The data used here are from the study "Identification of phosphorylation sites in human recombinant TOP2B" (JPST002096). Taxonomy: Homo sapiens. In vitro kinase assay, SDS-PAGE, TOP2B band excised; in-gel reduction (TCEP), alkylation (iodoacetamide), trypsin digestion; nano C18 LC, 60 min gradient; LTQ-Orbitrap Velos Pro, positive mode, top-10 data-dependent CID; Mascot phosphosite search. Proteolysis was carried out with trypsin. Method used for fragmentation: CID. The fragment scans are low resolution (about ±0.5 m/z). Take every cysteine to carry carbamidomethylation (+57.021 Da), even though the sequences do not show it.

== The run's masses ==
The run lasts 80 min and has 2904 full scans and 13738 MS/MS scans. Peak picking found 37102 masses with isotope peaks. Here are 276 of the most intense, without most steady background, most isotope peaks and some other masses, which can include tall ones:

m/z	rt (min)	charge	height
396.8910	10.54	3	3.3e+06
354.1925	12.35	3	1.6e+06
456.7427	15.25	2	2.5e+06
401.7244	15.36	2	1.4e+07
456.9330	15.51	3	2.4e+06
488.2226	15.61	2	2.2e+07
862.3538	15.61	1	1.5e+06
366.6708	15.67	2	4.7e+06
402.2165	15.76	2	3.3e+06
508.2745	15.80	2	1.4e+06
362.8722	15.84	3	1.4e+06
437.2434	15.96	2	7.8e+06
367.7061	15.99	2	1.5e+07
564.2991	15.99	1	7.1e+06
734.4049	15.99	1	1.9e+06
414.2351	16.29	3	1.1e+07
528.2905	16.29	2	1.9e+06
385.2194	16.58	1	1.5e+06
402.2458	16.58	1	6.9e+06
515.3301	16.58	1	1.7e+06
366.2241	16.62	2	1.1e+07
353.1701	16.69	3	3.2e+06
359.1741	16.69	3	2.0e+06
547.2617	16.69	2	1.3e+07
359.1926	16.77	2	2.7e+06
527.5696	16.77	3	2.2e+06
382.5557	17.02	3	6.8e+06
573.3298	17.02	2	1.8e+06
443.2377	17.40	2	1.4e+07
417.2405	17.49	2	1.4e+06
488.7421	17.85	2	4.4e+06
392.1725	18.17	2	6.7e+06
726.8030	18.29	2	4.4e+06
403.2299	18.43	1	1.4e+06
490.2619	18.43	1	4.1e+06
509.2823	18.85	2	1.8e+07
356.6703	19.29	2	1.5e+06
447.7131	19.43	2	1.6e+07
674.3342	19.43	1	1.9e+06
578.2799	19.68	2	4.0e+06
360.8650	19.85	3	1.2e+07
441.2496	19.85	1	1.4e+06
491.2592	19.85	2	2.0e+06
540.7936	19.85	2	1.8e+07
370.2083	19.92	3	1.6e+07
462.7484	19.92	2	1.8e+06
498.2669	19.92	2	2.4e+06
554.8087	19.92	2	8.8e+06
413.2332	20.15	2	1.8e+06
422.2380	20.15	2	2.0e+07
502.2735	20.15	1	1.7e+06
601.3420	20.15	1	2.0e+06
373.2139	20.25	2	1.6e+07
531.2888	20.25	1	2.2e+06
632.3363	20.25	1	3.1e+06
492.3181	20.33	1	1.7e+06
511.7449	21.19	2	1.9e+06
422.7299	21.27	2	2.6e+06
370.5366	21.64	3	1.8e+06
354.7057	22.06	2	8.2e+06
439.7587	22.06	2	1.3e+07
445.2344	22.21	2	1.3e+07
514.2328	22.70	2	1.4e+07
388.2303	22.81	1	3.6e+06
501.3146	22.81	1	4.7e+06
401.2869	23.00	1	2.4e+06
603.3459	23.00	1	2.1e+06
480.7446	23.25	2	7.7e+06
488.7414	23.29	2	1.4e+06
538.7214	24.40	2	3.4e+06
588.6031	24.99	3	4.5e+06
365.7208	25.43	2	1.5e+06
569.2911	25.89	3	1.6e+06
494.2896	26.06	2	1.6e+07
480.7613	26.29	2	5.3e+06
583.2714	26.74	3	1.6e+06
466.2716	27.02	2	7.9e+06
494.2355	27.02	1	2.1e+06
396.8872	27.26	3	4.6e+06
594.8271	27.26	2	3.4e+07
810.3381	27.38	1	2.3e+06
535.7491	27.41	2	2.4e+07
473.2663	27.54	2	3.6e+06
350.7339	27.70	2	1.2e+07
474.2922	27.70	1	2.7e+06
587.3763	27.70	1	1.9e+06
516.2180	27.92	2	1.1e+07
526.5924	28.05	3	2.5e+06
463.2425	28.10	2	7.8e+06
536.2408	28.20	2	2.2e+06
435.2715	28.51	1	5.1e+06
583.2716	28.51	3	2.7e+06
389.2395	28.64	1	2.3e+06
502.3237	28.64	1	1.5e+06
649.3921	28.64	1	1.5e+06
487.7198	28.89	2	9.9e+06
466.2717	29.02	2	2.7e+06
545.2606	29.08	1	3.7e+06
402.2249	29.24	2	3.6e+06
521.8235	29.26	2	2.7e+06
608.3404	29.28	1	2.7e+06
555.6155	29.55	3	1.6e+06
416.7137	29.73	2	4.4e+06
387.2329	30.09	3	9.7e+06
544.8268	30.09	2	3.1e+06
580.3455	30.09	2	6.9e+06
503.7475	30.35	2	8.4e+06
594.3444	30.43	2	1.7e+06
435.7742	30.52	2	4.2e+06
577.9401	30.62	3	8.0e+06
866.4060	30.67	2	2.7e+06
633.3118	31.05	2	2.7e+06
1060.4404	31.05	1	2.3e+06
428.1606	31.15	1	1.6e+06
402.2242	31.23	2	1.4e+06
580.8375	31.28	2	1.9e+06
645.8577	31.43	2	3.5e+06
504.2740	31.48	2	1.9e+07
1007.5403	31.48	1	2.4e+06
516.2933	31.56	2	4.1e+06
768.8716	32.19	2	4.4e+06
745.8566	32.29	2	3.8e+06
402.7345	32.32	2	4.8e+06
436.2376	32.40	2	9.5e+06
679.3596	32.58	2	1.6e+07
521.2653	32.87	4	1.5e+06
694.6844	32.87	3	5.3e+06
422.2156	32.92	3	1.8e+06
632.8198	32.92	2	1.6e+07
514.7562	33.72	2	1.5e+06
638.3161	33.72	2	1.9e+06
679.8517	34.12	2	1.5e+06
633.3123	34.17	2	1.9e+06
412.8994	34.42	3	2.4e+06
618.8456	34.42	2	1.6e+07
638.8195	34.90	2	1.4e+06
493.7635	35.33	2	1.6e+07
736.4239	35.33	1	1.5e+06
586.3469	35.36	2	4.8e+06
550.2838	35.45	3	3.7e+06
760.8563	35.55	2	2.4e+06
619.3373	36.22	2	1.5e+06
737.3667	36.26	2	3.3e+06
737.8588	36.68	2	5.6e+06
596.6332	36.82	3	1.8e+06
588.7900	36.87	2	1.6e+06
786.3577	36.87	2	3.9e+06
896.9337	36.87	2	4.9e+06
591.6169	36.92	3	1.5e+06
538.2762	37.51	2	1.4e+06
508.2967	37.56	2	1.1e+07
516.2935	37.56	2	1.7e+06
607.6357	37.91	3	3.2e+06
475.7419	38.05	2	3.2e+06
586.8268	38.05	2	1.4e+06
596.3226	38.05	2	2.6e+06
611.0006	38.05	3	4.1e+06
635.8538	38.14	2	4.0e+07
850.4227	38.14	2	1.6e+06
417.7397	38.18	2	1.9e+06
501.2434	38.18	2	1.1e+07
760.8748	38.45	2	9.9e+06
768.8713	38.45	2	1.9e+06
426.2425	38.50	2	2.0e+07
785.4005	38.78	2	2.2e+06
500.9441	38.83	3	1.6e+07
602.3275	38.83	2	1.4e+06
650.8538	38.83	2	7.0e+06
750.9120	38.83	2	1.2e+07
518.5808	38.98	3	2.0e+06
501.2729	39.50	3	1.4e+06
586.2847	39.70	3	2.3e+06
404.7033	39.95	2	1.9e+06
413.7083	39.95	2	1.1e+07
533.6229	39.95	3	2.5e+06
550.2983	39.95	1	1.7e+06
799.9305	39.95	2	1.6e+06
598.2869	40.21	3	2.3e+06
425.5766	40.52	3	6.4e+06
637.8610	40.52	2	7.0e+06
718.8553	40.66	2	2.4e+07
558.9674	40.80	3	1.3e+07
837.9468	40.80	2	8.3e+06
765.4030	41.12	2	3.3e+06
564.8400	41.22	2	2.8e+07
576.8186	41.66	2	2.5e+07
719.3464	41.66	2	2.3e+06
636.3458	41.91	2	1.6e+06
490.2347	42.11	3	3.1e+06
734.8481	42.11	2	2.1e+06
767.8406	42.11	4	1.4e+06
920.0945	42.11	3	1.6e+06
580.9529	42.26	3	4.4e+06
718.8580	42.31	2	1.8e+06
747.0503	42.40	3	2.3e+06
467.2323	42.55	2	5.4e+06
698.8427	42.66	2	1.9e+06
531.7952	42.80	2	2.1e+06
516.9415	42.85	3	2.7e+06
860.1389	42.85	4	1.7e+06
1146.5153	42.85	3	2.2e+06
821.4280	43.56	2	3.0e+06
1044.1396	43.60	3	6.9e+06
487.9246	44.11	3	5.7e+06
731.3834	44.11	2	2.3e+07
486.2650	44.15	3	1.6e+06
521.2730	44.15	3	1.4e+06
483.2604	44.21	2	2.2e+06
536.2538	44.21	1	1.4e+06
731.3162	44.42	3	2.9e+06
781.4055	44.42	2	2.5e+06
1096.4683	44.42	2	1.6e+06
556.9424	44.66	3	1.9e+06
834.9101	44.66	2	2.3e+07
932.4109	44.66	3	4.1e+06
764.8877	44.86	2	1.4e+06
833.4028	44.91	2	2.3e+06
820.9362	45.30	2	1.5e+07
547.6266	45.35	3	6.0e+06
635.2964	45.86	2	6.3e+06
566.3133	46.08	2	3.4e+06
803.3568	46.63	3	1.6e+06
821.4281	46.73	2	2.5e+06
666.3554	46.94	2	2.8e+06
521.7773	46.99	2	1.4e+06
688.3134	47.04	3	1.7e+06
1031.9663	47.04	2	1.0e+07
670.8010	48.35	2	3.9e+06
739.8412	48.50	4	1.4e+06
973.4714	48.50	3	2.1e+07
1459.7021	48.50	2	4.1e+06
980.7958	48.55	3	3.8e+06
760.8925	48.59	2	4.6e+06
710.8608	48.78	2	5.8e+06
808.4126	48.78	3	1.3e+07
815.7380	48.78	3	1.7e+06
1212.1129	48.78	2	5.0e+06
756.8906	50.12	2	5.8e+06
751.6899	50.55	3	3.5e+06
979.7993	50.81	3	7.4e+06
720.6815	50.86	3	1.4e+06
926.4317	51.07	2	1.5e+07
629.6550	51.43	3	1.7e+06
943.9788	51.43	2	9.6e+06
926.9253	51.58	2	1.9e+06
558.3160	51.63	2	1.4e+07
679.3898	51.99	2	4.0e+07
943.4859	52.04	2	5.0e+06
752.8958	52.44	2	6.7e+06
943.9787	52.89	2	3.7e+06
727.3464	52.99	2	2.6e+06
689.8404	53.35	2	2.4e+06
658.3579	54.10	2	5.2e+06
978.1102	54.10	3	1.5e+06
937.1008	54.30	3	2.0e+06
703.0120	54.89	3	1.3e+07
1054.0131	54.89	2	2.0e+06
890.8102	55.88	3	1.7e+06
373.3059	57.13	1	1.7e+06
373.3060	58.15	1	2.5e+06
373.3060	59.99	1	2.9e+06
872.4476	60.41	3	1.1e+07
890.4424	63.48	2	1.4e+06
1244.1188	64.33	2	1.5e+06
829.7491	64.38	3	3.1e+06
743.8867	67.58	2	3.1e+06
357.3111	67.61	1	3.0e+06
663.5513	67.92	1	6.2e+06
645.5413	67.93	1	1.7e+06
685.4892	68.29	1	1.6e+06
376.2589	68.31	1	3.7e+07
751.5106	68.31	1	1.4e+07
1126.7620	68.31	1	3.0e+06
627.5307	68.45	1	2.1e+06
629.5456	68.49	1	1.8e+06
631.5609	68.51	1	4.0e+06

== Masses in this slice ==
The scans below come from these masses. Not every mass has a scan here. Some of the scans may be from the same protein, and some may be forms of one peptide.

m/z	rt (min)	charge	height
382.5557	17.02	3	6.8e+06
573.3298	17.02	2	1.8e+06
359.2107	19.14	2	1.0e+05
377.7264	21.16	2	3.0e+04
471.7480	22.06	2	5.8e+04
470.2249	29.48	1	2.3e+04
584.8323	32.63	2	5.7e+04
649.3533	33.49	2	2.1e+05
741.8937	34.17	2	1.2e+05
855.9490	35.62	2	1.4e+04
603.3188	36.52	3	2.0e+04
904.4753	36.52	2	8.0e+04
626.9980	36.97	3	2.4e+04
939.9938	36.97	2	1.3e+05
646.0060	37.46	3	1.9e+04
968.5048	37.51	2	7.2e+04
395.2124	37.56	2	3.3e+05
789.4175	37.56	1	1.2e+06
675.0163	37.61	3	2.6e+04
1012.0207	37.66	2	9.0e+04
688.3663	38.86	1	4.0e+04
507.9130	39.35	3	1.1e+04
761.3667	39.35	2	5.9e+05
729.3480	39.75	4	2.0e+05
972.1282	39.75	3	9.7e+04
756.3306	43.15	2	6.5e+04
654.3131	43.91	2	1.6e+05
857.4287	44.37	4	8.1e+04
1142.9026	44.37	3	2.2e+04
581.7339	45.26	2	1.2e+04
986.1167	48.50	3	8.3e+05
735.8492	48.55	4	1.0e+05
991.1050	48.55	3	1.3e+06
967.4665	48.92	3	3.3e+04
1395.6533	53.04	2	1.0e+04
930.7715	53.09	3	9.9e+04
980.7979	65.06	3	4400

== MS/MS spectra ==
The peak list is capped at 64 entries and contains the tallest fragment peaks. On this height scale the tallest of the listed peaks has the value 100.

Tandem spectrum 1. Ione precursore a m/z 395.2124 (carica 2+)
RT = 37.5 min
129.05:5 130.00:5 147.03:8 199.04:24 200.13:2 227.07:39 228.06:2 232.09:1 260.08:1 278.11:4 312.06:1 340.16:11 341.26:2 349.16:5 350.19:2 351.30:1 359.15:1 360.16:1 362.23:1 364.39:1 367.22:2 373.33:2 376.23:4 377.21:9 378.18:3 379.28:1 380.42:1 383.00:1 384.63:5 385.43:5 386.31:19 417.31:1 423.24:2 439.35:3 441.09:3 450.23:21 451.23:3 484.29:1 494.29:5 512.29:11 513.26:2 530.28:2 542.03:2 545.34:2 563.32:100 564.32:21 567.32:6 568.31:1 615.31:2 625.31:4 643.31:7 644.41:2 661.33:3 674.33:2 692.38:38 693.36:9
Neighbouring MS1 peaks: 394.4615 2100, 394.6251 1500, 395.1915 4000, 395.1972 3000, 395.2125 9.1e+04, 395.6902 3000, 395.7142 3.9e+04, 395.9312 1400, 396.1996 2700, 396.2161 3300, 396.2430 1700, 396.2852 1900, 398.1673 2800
Interpreted peaks:
129.05: y1-H2O
130.00: y1-NH3
147.03: y1
199.04: a2
227.07: b2
278.11: y2
340.16: b3
349.16: y3
350.19: y3 M+1
386.31: prec-H2O 2+
441.09: b4
450.23: y4
451.23: y4 M+1
494.29: b5-H2O
512.29: b5
513.26: b5 M+1
545.34: y5-H2O
563.32: y5
564.32: y5 M+1
625.31: b6-H2O
643.31: b6
644.41: b6 M+1
674.33: y6-H2O
692.38: y6
693.36: y6 M+1
Ranked matches: {"PEITAMK": "99%"}

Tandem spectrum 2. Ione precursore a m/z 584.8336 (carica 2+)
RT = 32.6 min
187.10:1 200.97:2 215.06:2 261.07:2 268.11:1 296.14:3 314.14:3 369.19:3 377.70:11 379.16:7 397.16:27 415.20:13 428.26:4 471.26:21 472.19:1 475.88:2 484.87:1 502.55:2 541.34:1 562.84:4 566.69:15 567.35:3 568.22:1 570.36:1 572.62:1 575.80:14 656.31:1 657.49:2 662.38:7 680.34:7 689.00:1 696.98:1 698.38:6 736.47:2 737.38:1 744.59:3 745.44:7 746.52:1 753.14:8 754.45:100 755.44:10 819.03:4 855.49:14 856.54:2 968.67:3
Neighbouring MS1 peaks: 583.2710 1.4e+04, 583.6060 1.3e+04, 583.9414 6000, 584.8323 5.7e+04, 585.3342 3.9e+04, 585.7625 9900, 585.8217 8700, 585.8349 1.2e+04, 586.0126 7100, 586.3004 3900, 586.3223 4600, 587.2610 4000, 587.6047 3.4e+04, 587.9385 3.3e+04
Interpreted peaks:
296.14: b3-H2O
314.14: b3
377.70: y7 2+
397.16: b4-H2O
415.20: b4
428.26: y8 2+
471.26: y4
472.19: y4 M+1
475.88: y9-H2O 2+
575.80: prec-H2O 2+
657.49: y6
680.34: b7-H2O
698.38: b7
736.47: y7-H2O
754.45: y7
755.44: y7 M+1
855.49: y8
856.54: y8 M+1
968.67: y9
Ranked matches: {"EALTPSVPINK": "99%"}

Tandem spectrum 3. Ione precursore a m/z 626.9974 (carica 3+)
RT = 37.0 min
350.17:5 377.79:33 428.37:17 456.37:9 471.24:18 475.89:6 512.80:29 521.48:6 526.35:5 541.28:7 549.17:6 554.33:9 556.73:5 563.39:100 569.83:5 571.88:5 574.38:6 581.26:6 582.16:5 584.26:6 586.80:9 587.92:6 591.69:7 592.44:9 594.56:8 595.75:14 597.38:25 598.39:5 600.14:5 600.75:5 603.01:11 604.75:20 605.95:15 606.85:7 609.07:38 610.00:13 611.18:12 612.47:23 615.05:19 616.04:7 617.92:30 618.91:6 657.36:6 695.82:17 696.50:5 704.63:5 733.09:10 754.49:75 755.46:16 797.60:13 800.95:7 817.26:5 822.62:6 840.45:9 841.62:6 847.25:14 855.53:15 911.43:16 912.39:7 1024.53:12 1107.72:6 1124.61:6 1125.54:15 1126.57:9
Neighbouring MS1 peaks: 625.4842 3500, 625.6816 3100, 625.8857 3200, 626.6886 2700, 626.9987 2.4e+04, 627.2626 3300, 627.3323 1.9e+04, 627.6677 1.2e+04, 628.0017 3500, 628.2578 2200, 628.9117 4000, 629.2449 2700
Compared with scan 2, this peptide measures about 710.32 Da heavier. The peaks in common include that scan's y4, y6, y7, y7 2+, y8 and y8 2+. Moved by the same mass: scan 2's b3 to 1024.53 (b11 here), b4 to 1125.54 (b12 here).
Interpreted peaks:
377.79: y7 2+
428.37: y8 2+
456.37: b10 2+
471.24: y4
512.80: b11 2+
554.33: a7 or b12-H2O 2+
563.39: b12 2+
603.01: b13-H2O 2+
657.36: y6
733.09: y15-H2O 2+
754.49: y7
755.46: y7 M+1
797.60: y16-H2O 2+
800.95: b17-H2O 2+
840.45: b9
841.62: b9 M+1
855.53: y8
911.43: b10
912.39: b10 M+1
1024.53: b11
1125.54: b12
1126.57: b12 M+1
Ranked matches: {"APVEGAGEEALTPSVPINK": "90%"}

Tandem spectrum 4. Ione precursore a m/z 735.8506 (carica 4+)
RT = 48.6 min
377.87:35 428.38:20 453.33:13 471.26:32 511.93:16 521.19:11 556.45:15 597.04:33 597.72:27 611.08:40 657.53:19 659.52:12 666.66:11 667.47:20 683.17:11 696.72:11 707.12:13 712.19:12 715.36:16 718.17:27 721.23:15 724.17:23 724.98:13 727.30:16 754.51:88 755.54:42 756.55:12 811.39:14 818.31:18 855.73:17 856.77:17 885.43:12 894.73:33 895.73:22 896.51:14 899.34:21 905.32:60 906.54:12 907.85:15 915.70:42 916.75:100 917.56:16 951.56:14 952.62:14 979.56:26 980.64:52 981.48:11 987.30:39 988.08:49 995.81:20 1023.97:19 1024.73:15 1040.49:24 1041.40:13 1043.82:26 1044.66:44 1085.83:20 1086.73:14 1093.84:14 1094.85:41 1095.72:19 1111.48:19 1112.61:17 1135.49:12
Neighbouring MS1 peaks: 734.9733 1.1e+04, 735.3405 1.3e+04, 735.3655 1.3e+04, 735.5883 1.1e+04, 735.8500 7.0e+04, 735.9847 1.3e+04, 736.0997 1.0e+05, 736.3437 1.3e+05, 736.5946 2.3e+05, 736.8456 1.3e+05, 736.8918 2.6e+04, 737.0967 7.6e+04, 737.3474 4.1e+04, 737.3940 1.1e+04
Interpreted peaks:
377.87: y7 2+
453.33: y4-H2O
471.26: y4
657.53: y6
754.51: y7
755.54: y7 M+1
811.39: b16 2+
855.73: y8
915.70: y18 2+
979.56: y20 2+
987.30: b19 2+
1040.49: b9
1041.40: b9 M+1
1043.82: b20 2+
1111.48: b10
1112.61: b10 M+1
Ranked matches: {"VEFDEEFSGAPVEGAGEEALTPSVPINK, carrying a sodium ion in place of a proton (+21.982 Da) at an undetermined site": "40%"}

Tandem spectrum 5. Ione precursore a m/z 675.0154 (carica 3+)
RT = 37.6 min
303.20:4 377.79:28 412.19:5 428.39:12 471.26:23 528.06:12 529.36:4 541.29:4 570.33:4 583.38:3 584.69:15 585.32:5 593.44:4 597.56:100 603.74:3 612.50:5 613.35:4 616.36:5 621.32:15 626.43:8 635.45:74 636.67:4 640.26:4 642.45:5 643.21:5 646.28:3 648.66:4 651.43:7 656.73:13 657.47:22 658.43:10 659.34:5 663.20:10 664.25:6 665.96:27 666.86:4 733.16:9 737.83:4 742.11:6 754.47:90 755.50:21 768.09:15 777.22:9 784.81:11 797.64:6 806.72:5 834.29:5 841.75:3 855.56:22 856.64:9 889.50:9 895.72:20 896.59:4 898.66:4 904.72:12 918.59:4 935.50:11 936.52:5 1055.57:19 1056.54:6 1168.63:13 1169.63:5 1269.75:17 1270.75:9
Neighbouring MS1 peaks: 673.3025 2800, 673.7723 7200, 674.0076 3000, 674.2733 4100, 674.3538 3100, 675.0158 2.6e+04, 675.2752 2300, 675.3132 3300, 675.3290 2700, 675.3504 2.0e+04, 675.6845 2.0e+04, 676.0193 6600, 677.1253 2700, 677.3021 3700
Compared with scan 3, the neutral mass is about 144.05 Da heavier. Shared peaks include that scan's y4, y6, y7, y7 2+ and y8. Shifted by that mass, divided by the ion's charge: that scan's b10 to 1055.57 (b12 here), b12 to 1269.75 (b14 here), b12 2+ to 635.45 (b14 2+ here).
Interpreted peaks:
377.79: y7 2+
412.19: b5
428.39: b10 2+ or y8 2+
471.26: y4
541.29: b6
584.69: b13 2+ or y11 2+
626.43: b14-H2O 2+
635.45: b14 2+
651.43: b8-H2O
657.47: y6
658.43: y6 M+1
733.16: y15-H2O 2+
742.11: y15 2+
754.47: y7
755.50: y7 M+1
768.09: b17-H2O 2+
777.22: b17 2+
806.72: y16 2+
855.56: y8
856.64: y8 M+1
895.72: y18-H2O 2+
904.72: y18 2+
1055.57: b12
1056.54: b12 M+1
1168.63: b13 or y11
1269.75: b14
1270.75: b14 M+1
Ranked matches: {"SGAPVEGAGEEALTPSVPINK": "99%"}

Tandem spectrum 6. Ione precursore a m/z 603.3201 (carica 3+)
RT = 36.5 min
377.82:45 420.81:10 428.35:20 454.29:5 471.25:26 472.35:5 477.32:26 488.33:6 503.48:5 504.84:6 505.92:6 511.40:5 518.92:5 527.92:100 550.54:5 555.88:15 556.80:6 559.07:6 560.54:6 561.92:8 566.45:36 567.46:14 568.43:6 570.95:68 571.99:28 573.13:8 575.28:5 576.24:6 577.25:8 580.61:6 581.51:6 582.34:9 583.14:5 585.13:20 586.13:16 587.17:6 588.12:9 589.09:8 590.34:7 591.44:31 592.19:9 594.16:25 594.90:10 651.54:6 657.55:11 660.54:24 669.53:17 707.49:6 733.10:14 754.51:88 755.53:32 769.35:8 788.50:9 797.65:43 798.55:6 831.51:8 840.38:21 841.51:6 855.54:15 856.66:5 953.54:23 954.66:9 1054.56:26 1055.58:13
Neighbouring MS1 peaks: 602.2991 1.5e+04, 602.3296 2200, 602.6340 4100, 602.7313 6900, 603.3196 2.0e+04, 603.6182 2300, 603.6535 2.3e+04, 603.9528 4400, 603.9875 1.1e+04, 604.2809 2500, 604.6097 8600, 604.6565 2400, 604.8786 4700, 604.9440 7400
Compared with scan 3, the neutral mass is about 71.03 Da lighter. Shared peaks include scan 3's y4, y6, y7, y7 2+, y8 and y8 2+. Shifted by that mass, divided by the ion's charge: scan 3's b9 to 769.35 (b8 here), b10 to 840.38 (b9 here), b10 2+ to 420.81 (b9 2+ here), b11 to 953.54 (b10 here), b11 2+ to 477.32 (b10 2+ here).
Interpreted peaks:
377.82: y7 2+
420.81: b9 2+
428.35: y8 2+
471.25: y4
472.35: y4 M+1
477.32: b10 2+
518.92: b11-H2O 2+
527.92: b11 2+
585.13: y11 2+
657.55: y6
660.54: b14-H2O 2+
733.10: y15-H2O 2+
754.51: y7
755.53: y7 M+1
769.35: b8
797.65: y16-H2O 2+
831.51: b17 2+
840.38: b9
841.51: b9 M+1
855.54: y8
856.66: y8 M+1
953.54: b10
954.66: b10 M+1
1054.56: b11
1055.58: b11 M+1
Ranked matches: {"PVEGAGEEALTPSVPINK": "99%"}

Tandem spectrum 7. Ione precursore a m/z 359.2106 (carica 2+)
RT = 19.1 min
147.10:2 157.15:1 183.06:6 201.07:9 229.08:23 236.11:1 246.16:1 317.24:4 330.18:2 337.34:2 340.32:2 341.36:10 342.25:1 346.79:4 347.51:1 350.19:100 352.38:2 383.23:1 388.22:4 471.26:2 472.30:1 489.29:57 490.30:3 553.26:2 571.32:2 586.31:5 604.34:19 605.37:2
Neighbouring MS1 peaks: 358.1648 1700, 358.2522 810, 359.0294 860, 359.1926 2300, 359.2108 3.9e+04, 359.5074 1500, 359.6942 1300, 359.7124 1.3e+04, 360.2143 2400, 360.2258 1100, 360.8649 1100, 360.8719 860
Interpreted peaks:
147.10: y1
201.07: a2
229.08: b2
246.16: y2
317.24: y3
330.18: b3
350.19: prec-H2O 2+
388.22: y4
489.29: y5
490.30: y5 M+1
553.26: b6-H2O
571.32: b6
586.31: y6-H2O
604.34: y6
605.37: y6 M+1
Ranked matches: {"LDTAAVK": "99%"}

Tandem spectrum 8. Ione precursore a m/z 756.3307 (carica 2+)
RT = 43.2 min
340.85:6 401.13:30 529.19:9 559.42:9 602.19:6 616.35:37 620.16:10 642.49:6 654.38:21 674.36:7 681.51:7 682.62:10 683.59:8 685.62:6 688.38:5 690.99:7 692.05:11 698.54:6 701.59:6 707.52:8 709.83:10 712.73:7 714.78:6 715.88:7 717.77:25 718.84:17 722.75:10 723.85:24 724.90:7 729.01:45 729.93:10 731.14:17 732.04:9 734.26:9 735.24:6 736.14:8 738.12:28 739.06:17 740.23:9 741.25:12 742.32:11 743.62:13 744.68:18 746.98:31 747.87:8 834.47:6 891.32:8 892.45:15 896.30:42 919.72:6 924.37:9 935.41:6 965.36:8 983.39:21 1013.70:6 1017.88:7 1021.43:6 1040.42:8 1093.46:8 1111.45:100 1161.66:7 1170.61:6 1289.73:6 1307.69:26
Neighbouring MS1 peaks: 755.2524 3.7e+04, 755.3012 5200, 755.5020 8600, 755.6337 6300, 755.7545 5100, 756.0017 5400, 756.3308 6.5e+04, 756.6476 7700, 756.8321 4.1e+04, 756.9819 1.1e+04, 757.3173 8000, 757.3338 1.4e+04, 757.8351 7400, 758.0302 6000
Interpreted peaks:
401.13: y4
529.19: y6
602.19: b5-H2O
616.35: y7
620.16: b5
731.14: b6-H2O
732.04: b6-H2O M+1
746.98: prec-H2O 2+
892.45: y9
896.30: b7
965.36: b8-H2O
983.39: b8
1021.43: y10
1040.42: b9
1093.46: b10-H2O
1111.45: b10
1289.73: b12-H2O
1307.69: b12
Ranked matches: {"VEFDEEFSGAPVEG": "99%"}

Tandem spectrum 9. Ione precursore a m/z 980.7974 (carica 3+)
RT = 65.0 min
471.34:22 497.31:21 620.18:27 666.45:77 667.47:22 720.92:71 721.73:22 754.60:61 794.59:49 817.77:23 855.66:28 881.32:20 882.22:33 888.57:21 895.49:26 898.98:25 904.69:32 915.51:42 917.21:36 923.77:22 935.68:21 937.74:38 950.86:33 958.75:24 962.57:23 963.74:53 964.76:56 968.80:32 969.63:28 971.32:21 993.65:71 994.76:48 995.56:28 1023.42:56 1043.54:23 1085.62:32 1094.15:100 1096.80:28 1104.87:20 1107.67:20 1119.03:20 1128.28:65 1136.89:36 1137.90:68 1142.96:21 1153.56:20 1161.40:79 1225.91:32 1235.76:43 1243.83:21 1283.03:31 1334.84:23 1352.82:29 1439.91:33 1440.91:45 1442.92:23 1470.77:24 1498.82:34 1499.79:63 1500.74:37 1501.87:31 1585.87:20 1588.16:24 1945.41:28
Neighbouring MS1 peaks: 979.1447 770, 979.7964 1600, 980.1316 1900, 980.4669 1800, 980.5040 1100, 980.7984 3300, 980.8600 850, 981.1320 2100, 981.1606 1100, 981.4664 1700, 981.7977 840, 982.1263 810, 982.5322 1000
Interpreted peaks:
471.34: y4
620.18: b5
754.60: y7
817.77: y16 2+
855.66: y8
915.51: y18 2+
950.86: y19 2+
968.80: y9
1023.42: y21 2+
1043.54: b20 2+
1094.15: b21 2+
1096.80: y22 2+
1142.96: b22 2+
1161.40: y23 2+
1225.91: y24 2+
1235.76: b24 2+
1283.03: y25 2+
Ranked matches: {"VEFDEEFSGAPVEGAGEEALTPSVPINK plus a sodium ion in place of a proton (+21.982 Da), site not determined": "40%"}

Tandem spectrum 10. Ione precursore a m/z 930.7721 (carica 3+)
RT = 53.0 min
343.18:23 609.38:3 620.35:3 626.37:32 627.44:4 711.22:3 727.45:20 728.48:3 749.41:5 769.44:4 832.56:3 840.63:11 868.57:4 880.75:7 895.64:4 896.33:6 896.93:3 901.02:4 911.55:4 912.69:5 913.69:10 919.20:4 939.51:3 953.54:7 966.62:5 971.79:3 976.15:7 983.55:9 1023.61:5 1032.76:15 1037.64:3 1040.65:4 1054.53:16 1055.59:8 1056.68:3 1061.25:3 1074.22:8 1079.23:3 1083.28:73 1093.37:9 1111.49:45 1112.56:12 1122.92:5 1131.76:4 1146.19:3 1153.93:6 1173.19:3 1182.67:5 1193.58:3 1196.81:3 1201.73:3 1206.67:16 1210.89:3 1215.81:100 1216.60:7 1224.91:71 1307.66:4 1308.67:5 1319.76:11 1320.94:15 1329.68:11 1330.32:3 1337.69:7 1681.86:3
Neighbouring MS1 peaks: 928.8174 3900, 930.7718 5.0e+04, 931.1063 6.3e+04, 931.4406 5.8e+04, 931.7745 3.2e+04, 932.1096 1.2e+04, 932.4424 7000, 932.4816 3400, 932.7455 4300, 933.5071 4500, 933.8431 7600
Compared with scan 8, the neutral mass is about 1278.65 Da heavier. Shared peaks include that scan's b5, b7, b8, b10 and b12.
Interpreted peaks:
343.18: y3
609.38: y6-NH3
620.35: b5
626.37: y6
627.44: y6 M+1
727.45: y7
728.48: y7 M+1
749.41: b6
840.63: y8
896.33: b7
911.55: y9
976.15: b19 2+
983.55: b8
1032.76: b20 2+
1040.65: y10
1074.22: b21-H2O 2+
1083.28: b21 2+
1093.37: b10-H2O
1111.49: b10
1112.56: b10 M+1
1131.76: b22 2+
1215.81: b24-H2O 2+
1224.91: b24 2+
1307.66: b12
1320.94: b26-H2O 2+
1329.68: b26 2+
Ranked matches: {"VEFDEEFSGAPVEGAGEEALTPSVPIN": "90%"}

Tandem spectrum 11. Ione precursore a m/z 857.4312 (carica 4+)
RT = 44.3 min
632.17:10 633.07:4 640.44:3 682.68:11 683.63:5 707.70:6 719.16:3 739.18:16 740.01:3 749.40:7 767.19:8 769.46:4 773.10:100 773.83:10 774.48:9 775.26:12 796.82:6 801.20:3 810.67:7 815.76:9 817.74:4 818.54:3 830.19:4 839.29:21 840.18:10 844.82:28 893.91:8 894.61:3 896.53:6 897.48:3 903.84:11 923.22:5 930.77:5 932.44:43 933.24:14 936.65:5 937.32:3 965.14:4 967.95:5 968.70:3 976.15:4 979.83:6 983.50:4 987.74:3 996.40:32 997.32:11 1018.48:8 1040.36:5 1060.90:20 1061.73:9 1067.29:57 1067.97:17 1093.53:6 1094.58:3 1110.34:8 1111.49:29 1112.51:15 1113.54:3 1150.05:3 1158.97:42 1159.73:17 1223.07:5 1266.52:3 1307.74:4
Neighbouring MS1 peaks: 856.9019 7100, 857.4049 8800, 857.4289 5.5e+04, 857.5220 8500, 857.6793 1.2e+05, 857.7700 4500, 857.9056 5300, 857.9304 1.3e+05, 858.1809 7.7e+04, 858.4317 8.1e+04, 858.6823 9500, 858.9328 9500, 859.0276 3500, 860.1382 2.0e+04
Compared with scan 10, this peptide measures about 636.40 Da heavier. Shared peaks include that scan's b6, b7, b8, b10 and b12.
Interpreted peaks:
632.17: y12 2+
682.68: y13 2+
739.18: y14 2+
749.40: b6
769.46: y7
773.10: y23 3+
774.48: y15 2+
815.76: y25 3+
839.29: y16 2+
844.82: y26 3+
896.53: b7
897.48: b7 M+1
903.84: y17 2+
932.44: y18 2+
983.50: b8
996.40: y20 2+
1040.36: b9
1067.29: y31 3+
1111.49: b10
1112.51: b10 M+1
1158.97: y23 2+
1307.74: b12
Ranked matches: {"VEFDEEFSGAPVEGAGEEALTPSVPIN(deam)KGPKPK": "85%"}

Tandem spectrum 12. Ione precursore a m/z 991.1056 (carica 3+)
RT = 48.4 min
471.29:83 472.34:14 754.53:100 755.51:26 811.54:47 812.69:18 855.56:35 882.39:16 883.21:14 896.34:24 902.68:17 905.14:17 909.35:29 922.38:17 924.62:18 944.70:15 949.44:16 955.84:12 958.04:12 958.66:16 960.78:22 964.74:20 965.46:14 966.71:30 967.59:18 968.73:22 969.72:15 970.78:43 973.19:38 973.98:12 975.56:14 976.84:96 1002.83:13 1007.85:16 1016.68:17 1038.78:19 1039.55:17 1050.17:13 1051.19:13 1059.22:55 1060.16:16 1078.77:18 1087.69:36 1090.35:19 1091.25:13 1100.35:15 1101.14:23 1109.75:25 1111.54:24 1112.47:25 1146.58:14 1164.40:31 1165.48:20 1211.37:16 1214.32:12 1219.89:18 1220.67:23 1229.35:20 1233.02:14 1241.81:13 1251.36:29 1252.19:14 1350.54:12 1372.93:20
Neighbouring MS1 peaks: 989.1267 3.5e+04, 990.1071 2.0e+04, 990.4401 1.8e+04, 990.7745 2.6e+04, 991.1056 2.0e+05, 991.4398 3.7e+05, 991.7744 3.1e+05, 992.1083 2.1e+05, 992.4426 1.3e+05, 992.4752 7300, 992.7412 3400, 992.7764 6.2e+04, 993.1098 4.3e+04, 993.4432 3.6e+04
Interpreted peaks:
471.29: y4
472.34: y4 M+1
754.53: y7
755.51: y7 M+1
811.54: b16 2+
855.56: y8
882.39: y17 2+
896.34: b7
902.68: b17 2+
965.46: b8-H2O
966.71: y19 2+
968.73: y9
969.72: y9 M+1
1038.78: y21 2+
1050.17: b20-H2O 2+
1059.22: b20 2+
1109.75: b21 2+
1111.54: b10
1251.36: b24 2+
1350.54: y12
Ranked matches: {"VEFDEEFSGAPVEGAGEEALTPSVPINK with an iron(III) ion in place of three protons (+52.911 Da) (unlocalised)": "40%"}

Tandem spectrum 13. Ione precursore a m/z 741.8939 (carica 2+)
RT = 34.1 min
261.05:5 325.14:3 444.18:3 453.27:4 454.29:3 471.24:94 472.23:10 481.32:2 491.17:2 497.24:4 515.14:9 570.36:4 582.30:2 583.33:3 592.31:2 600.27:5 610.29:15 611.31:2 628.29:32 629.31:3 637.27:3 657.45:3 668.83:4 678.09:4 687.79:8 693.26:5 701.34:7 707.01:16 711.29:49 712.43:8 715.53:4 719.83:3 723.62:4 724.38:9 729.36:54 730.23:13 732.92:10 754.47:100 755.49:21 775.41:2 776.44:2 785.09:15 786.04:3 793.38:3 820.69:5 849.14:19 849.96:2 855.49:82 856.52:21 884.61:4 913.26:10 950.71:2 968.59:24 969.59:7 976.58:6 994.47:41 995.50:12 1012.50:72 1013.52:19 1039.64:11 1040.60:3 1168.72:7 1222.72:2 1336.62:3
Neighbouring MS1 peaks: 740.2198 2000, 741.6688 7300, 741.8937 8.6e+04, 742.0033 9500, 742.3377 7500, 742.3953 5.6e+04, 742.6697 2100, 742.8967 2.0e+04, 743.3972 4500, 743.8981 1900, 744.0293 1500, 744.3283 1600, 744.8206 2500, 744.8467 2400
Against scan 2, the neutral mass is about 314.12 Da heavier. Shared peaks include that scan's y4, y6, y7, y8 and y9. Shifted by that mass: that scan's b3 to 628.29 (b7 here), b4 to 729.36 (b8 here), b7 to 1012.50 (b11 here).
Interpreted peaks:
261.05: y2
444.18: b5
453.27: y4-H2O
471.24: y4
472.23: y4 M+1
497.24: b6-H2O
515.14: b6
570.36: y5
600.27: a7
610.29: b7-H2O
611.31: b7-H2O M+1
628.29: b7
629.31: b7 M+1
657.45: y6
701.34: a8
711.29: b8-H2O
712.43: b8-H2O M+1
729.36: b8
730.23: b8 M+1
732.92: prec-H2O 2+
754.47: y7
755.49: y7 M+1
855.49: y8
856.52: y8 M+1
950.71: y9-H2O
968.59: y9
969.59: y9 M+1
994.47: b11-H2O
995.50: b11-H2O M+1
1012.50: b11
1013.52: b11 M+1
1039.64: y10
1040.60: y10 M+1
1168.72: y11
1222.72: b13
Ranked matches: {"GAGEEALTPSVPINK": "99%"}

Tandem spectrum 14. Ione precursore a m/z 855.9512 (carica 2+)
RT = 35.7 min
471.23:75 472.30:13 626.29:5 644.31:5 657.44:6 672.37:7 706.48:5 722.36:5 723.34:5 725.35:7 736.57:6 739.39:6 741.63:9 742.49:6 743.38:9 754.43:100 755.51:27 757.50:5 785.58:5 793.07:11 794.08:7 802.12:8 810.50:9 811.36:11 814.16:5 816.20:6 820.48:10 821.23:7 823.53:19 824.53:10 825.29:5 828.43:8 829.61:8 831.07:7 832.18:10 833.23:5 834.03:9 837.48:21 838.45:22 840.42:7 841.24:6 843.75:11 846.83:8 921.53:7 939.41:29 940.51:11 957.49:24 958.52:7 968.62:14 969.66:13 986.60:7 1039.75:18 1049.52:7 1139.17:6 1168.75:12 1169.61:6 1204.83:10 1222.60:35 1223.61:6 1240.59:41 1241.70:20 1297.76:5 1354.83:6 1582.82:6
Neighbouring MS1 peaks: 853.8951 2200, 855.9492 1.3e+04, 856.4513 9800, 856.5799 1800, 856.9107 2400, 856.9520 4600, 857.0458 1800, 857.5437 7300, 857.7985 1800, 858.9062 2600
Against scan 6, the neutral mass is about 97.05 Da lighter. Recurring here: scan 6's y4, y6 and y7. Moved by the same mass: that scan's b8 to 672.37 (b7 here), b9 to 743.38 (b8 here), b11 to 957.49 (b10 here).
Interpreted peaks:
471.23: y4
472.30: y4 M+1
644.31: a7
657.44: y6
672.37: b7
725.35: b8-H2O
736.57: y7-H2O
743.38: b8
754.43: y7
755.51: y7 M+1
828.43: a9
837.48: y8-H2O
838.45: b9-H2O or y8-NH3
939.41: b10-H2O
940.51: b10-H2O M+1
957.49: b10
958.52: b10 M+1
968.62: y9
1039.75: y10
1168.75: y11
1169.61: y11 M+1
1222.60: b13-H2O
1223.61: b13-H2O M+1
1240.59: b13
1241.70: b13 M+1
1297.76: y12
1354.83: y13
Ranked matches: {"VEGAGEEALTPSVPINK": "99%"}

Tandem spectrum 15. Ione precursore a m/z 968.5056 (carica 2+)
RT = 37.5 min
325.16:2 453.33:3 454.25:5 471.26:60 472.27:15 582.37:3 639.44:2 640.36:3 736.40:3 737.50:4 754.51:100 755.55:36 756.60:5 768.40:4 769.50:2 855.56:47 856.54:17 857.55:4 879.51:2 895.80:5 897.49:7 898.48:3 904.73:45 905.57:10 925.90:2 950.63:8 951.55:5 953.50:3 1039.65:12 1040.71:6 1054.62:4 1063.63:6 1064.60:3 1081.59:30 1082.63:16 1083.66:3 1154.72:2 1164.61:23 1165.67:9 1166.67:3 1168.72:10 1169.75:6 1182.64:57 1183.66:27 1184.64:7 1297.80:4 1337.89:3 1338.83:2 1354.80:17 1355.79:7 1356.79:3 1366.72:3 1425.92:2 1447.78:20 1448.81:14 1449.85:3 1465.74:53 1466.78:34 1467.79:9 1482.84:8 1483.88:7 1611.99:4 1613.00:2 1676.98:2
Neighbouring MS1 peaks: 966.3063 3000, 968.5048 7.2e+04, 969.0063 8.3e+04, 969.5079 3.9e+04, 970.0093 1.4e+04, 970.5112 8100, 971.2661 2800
Against scan 3, this peptide measures about 57.03 Da heavier. Recurring here: scan 3's y4, y7 and y8. Shifted by that mass: scan 3's b9 to 897.49 (b10 here), b11 to 1081.59 (b12 here), b12 to 1182.64 (b13 here).
Interpreted peaks:
325.16: b4
453.33: y4-H2O
454.25: b5
471.26: y4
472.27: y4 M+1
582.37: b7
736.40: y7-H2O
737.50: y7-NH3
754.51: y7
755.55: y7 M+1
768.40: b9
769.50: b9 M+1
855.56: y8
856.54: y8 M+1
879.51: b10-H2O
897.49: b10
898.48: b10 M+1
904.73: y18 2+
950.63: y9-H2O
1039.65: y10
1040.71: y10 M+1
1063.63: b12-H2O
1064.60: b12-H2O M+1
1081.59: b12
1082.63: b12 M+1
1164.61: b13-H2O
1165.67: b13-H2O M+1
1168.72: y11
1169.75: y11 M+1
1182.64: b13
1183.66: b13 M+1
1297.80: y12
1354.80: y13
1355.79: y13 M+1
1366.72: b15
1425.92: y14
1447.78: b16-H2O
1448.81: b16-H2O M+1
1465.74: b16
1466.78: b16 M+1
1482.84: y15
1483.88: y15 M+1
1611.99: y16
1613.00: y16 M+1
Ranked matches: {"GAPVEGAGEEALTPSVPINK": "99%"}

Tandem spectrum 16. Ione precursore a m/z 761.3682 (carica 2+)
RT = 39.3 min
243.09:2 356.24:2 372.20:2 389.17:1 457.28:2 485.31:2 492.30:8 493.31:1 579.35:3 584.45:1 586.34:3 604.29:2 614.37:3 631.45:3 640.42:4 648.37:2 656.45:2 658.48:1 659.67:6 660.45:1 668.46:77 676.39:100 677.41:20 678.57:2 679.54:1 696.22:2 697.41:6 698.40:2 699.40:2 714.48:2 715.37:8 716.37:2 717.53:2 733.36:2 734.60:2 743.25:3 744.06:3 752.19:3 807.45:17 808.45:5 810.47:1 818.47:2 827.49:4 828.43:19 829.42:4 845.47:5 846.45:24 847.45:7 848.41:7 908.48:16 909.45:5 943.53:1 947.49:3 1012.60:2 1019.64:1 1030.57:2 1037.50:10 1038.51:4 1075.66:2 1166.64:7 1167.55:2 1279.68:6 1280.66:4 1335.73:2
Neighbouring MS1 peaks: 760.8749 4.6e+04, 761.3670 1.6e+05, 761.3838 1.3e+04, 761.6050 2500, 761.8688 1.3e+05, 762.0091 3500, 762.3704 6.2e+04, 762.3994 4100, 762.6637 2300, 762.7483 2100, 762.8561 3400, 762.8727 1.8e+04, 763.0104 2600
Interpreted peaks:
356.24: b3
485.31: b4
492.30: y4
493.31: y4 M+1
579.35: y5
586.34: a5
614.37: b5
640.42: y11 2+
676.39: y6
677.41: y6 M+1
697.41: b6-H2O
715.37: b6
716.37: b6 M+1
807.45: y7
808.45: y7 M+1
818.47: a7
828.43: b7-H2O
846.45: b7
847.45: b7 M+1
908.48: y8
909.45: y8 M+1
943.53: b8
1030.57: b9
1037.50: y9
1038.51: y9 M+1
1166.64: y10
1167.55: y10 M+1
1279.68: y11
1280.66: y11 M+1
Ranked matches: {"LQ(deam)LEETMPSPYGR": "98%"}

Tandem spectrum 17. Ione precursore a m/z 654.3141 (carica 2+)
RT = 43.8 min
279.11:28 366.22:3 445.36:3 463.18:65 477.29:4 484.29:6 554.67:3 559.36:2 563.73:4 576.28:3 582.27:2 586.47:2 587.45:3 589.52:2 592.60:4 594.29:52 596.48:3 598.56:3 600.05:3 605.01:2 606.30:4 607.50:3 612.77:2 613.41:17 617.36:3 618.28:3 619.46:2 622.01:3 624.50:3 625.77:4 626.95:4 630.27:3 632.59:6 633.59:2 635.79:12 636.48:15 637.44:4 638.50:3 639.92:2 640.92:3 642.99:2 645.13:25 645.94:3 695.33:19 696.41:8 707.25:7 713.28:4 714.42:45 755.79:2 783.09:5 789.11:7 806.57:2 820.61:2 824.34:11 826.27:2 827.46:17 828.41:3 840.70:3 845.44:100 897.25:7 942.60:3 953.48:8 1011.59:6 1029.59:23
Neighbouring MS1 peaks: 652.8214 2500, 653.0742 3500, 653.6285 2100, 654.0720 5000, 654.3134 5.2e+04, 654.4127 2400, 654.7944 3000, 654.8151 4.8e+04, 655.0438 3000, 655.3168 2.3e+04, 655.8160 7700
Interpreted peaks:
279.11: y2
366.22: y3
463.18: y4
484.29: b4
576.28: y5-H2O
594.29: y5
613.41: b5
645.13: prec-H2O 2+
695.33: y6
714.42: b6
824.34: y7
827.46: b7-H2O
845.44: b7
942.60: b8
953.48: y8
1011.59: b9-H2O
1029.59: b9
Ranked matches: {"LQLEETMPSPY": "99%"}

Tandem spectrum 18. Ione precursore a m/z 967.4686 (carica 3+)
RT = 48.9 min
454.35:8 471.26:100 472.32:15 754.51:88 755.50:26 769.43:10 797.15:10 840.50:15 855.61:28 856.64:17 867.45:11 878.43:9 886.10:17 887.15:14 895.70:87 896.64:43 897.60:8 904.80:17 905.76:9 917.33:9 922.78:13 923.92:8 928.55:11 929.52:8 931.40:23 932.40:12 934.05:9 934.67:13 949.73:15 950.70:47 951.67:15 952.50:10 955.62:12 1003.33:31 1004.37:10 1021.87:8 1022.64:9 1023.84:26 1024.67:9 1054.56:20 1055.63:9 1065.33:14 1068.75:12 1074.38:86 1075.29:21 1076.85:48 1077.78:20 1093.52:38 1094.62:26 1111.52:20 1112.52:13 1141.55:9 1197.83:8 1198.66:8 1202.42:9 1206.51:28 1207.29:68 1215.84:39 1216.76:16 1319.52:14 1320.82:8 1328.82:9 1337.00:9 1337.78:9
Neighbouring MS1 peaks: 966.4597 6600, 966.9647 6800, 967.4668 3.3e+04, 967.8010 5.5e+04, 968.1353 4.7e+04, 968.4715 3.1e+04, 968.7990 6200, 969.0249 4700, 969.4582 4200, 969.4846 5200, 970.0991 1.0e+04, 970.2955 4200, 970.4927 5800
Interpreted peaks:
454.35: y4-NH3
471.26: y4
472.32: y4 M+1
754.51: y7
755.50: y7 M+1
855.61: y8
856.64: y8 M+1
878.43: b7-H2O
895.70: y18-H2O 2+
904.80: y18 2+
1003.33: y21 2+
1021.87: y10-H2O
1022.64: y10-NH3 or b9
1023.84: b20 2+
1074.38: b21 2+
1076.85: y22 2+
1093.52: b10
1094.62: b10 M+1
1141.55: y23 2+
1215.84: b24 2+
1320.82: b26 2+
1337.00: y26 2+
1337.78: y13-NH3
Ranked matches: {"VEFDEEFS(-h2o)GAPVEGAGEEALTPSVPINK": "5%", "VEFDEEFSGAPVEGAGEEALT(-h2o)PSVPINK": "5%", "VEFDEEFSGAPVEGAGEE(-h2o)ALTPSVPINK": "5%", "VEFDEEFSGAPVEGAGE(-h2o)EALTPSVPINK": "5%"}

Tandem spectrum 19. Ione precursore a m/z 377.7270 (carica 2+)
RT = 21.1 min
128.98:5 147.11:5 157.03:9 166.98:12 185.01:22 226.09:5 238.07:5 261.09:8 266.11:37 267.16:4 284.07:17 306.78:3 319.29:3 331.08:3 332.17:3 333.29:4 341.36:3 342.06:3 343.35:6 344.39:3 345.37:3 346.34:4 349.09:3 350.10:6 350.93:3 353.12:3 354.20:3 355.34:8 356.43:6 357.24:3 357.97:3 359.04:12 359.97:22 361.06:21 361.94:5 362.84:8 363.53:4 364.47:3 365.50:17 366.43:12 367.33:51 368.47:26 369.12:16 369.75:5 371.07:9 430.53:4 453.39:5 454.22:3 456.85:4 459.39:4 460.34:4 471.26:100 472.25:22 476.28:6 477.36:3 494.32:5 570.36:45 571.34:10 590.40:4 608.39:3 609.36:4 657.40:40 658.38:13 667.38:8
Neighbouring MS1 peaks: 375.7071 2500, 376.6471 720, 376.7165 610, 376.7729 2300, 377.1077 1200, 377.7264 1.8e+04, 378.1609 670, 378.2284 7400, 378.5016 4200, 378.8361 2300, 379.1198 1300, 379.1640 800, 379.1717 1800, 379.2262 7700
Compared with scan 2, this peptide measures about 414.21 Da lighter. Recurring here: scan 2's y4 and y6. Shifted by that mass: scan 2's b7 to 284.07 (b3 here).
Interpreted peaks:
147.11: y1
157.03: a2
166.98: b2-H2O
185.01: b2
261.09: y2
266.11: b3-H2O
284.07: b3
471.26: y4
472.25: y4 M+1
476.28: b5-H2O
494.32: b5
570.36: y5
571.34: y5 M+1
608.39: b6
657.40: y6
658.38: y6 M+1
Ranked matches: {"PSVPINK": "99%"}

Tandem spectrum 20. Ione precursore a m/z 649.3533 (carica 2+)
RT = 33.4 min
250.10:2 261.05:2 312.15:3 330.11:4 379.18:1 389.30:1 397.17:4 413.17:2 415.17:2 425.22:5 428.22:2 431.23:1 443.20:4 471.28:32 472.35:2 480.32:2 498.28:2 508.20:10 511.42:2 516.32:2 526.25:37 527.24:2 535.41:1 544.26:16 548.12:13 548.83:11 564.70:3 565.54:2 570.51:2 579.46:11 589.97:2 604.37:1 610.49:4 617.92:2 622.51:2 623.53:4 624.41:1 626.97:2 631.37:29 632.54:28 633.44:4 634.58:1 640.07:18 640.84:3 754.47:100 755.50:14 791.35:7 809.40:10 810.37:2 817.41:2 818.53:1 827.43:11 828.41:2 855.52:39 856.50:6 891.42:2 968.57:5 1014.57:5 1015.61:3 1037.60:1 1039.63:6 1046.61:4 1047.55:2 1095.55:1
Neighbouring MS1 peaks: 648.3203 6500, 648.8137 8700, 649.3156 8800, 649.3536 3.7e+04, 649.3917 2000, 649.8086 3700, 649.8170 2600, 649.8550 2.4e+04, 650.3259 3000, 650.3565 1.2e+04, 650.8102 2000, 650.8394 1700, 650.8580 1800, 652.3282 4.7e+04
Compared with scan 2, the neutral mass is about 129.04 Da heavier. The peaks in common include that scan's y4, y7, y8, y8 2+ and y9. Moved by the same mass: that scan's b3 to 443.20 (b4 here), b4 to 544.26 (b5 here), b7 to 827.43 (b8 here).
Interpreted peaks:
261.05: y2
312.15: b3-H2O
330.11: b3
415.17: a4
425.22: b4-H2O
428.22: y8 2+
443.20: b4
471.28: y4
472.35: y4 M+1
526.25: b5-H2O
544.26: b5
640.07: prec-H2O 2+
754.47: y7
755.50: y7 M+1
809.40: b8-H2O
810.37: b8-H2O M+1
827.43: b8
828.41: b8 M+1
855.52: y8
856.50: y8 M+1
968.57: y9
1037.60: b10
1039.63: y10
Ranked matches: {"EEALTPSVPINK": "99%"}

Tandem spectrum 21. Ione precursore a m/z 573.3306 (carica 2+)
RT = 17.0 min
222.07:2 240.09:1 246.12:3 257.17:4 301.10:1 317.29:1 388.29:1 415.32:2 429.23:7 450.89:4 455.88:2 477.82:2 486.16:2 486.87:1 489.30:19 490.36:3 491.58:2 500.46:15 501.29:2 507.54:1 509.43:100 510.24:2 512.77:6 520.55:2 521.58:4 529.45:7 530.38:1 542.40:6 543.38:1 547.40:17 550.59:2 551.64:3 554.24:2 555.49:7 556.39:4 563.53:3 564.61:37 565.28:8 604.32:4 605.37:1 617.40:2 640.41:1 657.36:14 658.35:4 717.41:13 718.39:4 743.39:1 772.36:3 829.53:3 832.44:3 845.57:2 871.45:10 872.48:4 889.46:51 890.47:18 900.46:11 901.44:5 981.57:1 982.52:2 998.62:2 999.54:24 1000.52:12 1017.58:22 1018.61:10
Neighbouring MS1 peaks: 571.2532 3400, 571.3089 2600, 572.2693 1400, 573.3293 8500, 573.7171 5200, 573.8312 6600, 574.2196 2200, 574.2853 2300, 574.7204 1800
Relative to scan 7, the neutral mass is about 428.24 Da heavier. The peaks in common include that scan's y2, y4, y5 and y6. Moved by the same mass: that scan's b2 to 657.36 (b6 here), b6 to 999.54 (b10 here).
Interpreted peaks:
246.12: y2
257.17: b2
388.29: y4
429.23: b4
489.30: y5
490.36: y5 M+1
500.46: b10 2+ or y10-H2O 2+
509.43: y10 2+
542.40: b5
543.38: b5 M+1
564.61: prec-H2O 2+
604.32: y6
605.37: y6 M+1
657.36: b6
658.35: b6 M+1
717.41: y7
718.39: y7 M+1
829.53: b8
832.44: y8
871.45: y9-H2O
889.46: y9
890.47: y9 M+1
900.46: b9
901.44: b9 M+1
999.54: b10
1017.58: y10
1018.61: y10 M+1
Ranked matches: {"KKGDLDTAAVK": "99%"}

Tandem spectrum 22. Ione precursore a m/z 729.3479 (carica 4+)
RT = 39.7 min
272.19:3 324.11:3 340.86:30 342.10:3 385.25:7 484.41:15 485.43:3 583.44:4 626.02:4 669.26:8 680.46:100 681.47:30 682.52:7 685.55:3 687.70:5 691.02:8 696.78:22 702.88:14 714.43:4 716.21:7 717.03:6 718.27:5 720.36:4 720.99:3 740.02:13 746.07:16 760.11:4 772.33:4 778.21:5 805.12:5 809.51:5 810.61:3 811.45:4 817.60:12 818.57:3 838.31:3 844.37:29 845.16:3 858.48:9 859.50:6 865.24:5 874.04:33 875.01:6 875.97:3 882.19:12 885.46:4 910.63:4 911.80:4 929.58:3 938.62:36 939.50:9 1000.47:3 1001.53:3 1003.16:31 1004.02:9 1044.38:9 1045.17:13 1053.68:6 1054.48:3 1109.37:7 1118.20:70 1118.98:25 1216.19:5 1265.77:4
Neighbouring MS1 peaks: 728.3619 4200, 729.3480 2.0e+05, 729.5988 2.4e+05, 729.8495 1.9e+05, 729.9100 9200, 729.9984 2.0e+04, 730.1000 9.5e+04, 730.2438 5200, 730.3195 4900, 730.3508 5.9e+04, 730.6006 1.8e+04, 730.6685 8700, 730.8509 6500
Interpreted peaks:
272.19: y2
340.86: y6 2+
385.25: y3
484.41: y4
485.43: y4 M+1
583.44: y5
680.46: y6
681.47: y6 M+1
702.88: b18 3+
746.07: b19 3+
760.11: b13 2+
809.51: y7
810.61: y7 M+1
817.60: b14 2+
844.37: b22 3+ or y22-NH3 3+
874.04: b15 2+
882.19: y23 3+ or b23 3+
910.63: y8
938.62: b16 2+
1000.47: b8
1003.16: b17 2+
1044.38: b18-H2O 2+
1053.68: b18 2+
1118.20: b19 2+
1216.19: b21 2+
Ranked matches: {"RNPWSDDESKSESDLEETEPVVIPR": "99%"}

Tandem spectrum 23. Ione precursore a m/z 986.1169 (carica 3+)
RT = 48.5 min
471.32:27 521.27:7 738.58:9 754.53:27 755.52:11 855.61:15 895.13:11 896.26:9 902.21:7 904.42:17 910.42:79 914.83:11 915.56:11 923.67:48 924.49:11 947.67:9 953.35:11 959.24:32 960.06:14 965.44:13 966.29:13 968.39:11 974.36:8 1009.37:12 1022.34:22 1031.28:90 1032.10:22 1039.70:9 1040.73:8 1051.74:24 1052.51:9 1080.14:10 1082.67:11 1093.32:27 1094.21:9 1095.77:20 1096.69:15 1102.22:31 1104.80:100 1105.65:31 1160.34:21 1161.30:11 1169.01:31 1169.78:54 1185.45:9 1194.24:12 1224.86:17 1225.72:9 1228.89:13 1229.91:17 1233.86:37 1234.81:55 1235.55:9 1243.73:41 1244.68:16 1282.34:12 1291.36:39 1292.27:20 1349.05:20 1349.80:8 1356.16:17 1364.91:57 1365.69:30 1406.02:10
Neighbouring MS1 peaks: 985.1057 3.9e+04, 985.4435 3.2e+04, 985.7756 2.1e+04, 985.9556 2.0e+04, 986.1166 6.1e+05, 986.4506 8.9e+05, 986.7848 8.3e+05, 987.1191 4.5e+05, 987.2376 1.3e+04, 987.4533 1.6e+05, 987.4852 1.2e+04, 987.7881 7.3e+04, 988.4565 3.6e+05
Interpreted peaks:
471.32: y4
754.53: y7
755.52: y7 M+1
855.61: y8
895.13: b17 2+
923.67: y18 2+
959.24: y19 2+
965.44: b8-H2O
1031.28: y21 2+
1039.70: y10
1051.74: b20 2+
1102.22: b21 2+
1104.80: y22 2+
1169.01: y23 2+ or y11
1194.24: b23 2+
1233.86: y24 2+
1234.81: b24-H2O 2+
1243.73: b24 2+
1291.36: y25 2+
1349.05: b26 2+
1364.91: y26 2+
1406.02: b27 2+
Ranked matches: {"VEFDEEFSGAPVEGAGEEALTPSVPINK with a calcium ion in place of two protons (+37.947 Da); the site is not settled": "40%"}

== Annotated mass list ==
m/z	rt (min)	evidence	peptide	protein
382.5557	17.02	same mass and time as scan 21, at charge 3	KKGDLDTAAVK	TOP2B
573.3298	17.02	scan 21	KKGDLDTAAVK	TOP2B
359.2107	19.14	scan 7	LDTAAVK	TOP2B
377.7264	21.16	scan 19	PSVPINK	TOP2B
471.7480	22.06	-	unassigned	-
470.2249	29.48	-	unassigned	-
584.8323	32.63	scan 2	EALTPSVPINK	TOP2B
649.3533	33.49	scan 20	EEALTPSVPINK	TOP2B
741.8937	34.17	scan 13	GAGEEALTPSVPINK	TOP2B
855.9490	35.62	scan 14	VEGAGEEALTPSVPINK	TOP2B
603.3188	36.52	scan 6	PVEGAGEEALTPSVPINK	TOP2B
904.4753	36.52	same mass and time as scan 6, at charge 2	PVEGAGEEALTPSVPINK	TOP2B
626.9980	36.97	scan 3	APVEGAGEEALTPSVPINK	TOP2B
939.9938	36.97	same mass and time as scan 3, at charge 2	APVEGAGEEALTPSVPINK	TOP2B
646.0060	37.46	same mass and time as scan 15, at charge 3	GAPVEGAGEEALTPSVPINK	TOP2B
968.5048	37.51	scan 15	GAPVEGAGEEALTPSVPINK	TOP2B
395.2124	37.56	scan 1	PEITAMK	TOP2B
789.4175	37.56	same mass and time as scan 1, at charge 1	PEITAMK	TOP2B
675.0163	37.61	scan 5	SGAPVEGAGEEALTPSVPINK	TOP2B
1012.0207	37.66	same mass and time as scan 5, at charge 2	SGAPVEGAGEEALTPSVPINK	TOP2B
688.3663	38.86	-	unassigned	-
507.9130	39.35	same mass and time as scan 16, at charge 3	LQ(deam)LEETMPSPYGR	TOP2B
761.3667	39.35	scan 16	LQ(deam)LEETMPSPYGR	TOP2B
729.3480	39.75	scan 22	RNPWSDDESKSESDLEETEPVVIPR	TOP2B
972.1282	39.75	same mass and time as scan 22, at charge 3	RNPWSDDESKSESDLEETEPVVIPR	TOP2B
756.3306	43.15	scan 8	VEFDEEFSGAPVEG	TOP2B
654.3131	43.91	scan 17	LQLEETMPSPY	TOP2B
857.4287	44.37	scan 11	VEFDEEFSGAPVEGAGEEALTPSVPIN(deam)KGPKPK	TOP2B
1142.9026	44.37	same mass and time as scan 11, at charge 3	VEFDEEFSGAPVEGAGEEALTPSVPIN(deam)KGPKPK	TOP2B
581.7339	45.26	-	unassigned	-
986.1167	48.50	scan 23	VEFDEEFSGAPVEGAGEEALTPSVPINK + a calcium ion in place of two protons (+37.947 Da) (site open) (only a guess)	TOP2B, if the peptide is right
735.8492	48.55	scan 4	VEFDEEFSGAPVEGAGEEALTPSVPINK, carrying a sodium ion in place of a proton (+21.982 Da) at an undetermined site (only a guess)	TOP2B, if the peptide is right
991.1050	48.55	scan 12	VEFDEEFSGAPVEGAGEEALTPSVPINK plus an iron(III) ion in place of three protons (+52.911 Da), site not determined (only a guess)	TOP2B, if the peptide is right
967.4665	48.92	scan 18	VEFDEEFS(-h2o)GAPVEGAGEEALTPSVPINK (only a guess)	TOP2B, if the peptide is right
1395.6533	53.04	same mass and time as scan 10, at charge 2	VEFDEEFSGAPVEGAGEEALTPSVPIN	TOP2B
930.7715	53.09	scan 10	VEFDEEFSGAPVEGAGEEALTPSVPIN	TOP2B
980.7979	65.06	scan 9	VEFDEEFSGAPVEGAGEEALTPSVPINK + a sodium ion in place of a proton (+21.982 Da) (site open) (only a guess)	TOP2B, if the peptide is right

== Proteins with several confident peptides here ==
- Scans 1, 2, 3, 5, 6, 7, 8, 10, 11, 13, 14, 15, 16, 17, 19, 20, 21 and 22: 18 peptides of DNA topoisomerase 2-beta (TOP2B, Q02880). These scans cover residues 1228-1240, 1244-1250, 1261-1304 and 1332-1356 of its 1626 residues. Scans 4, 9, 12, 18 and 23 may belong here too.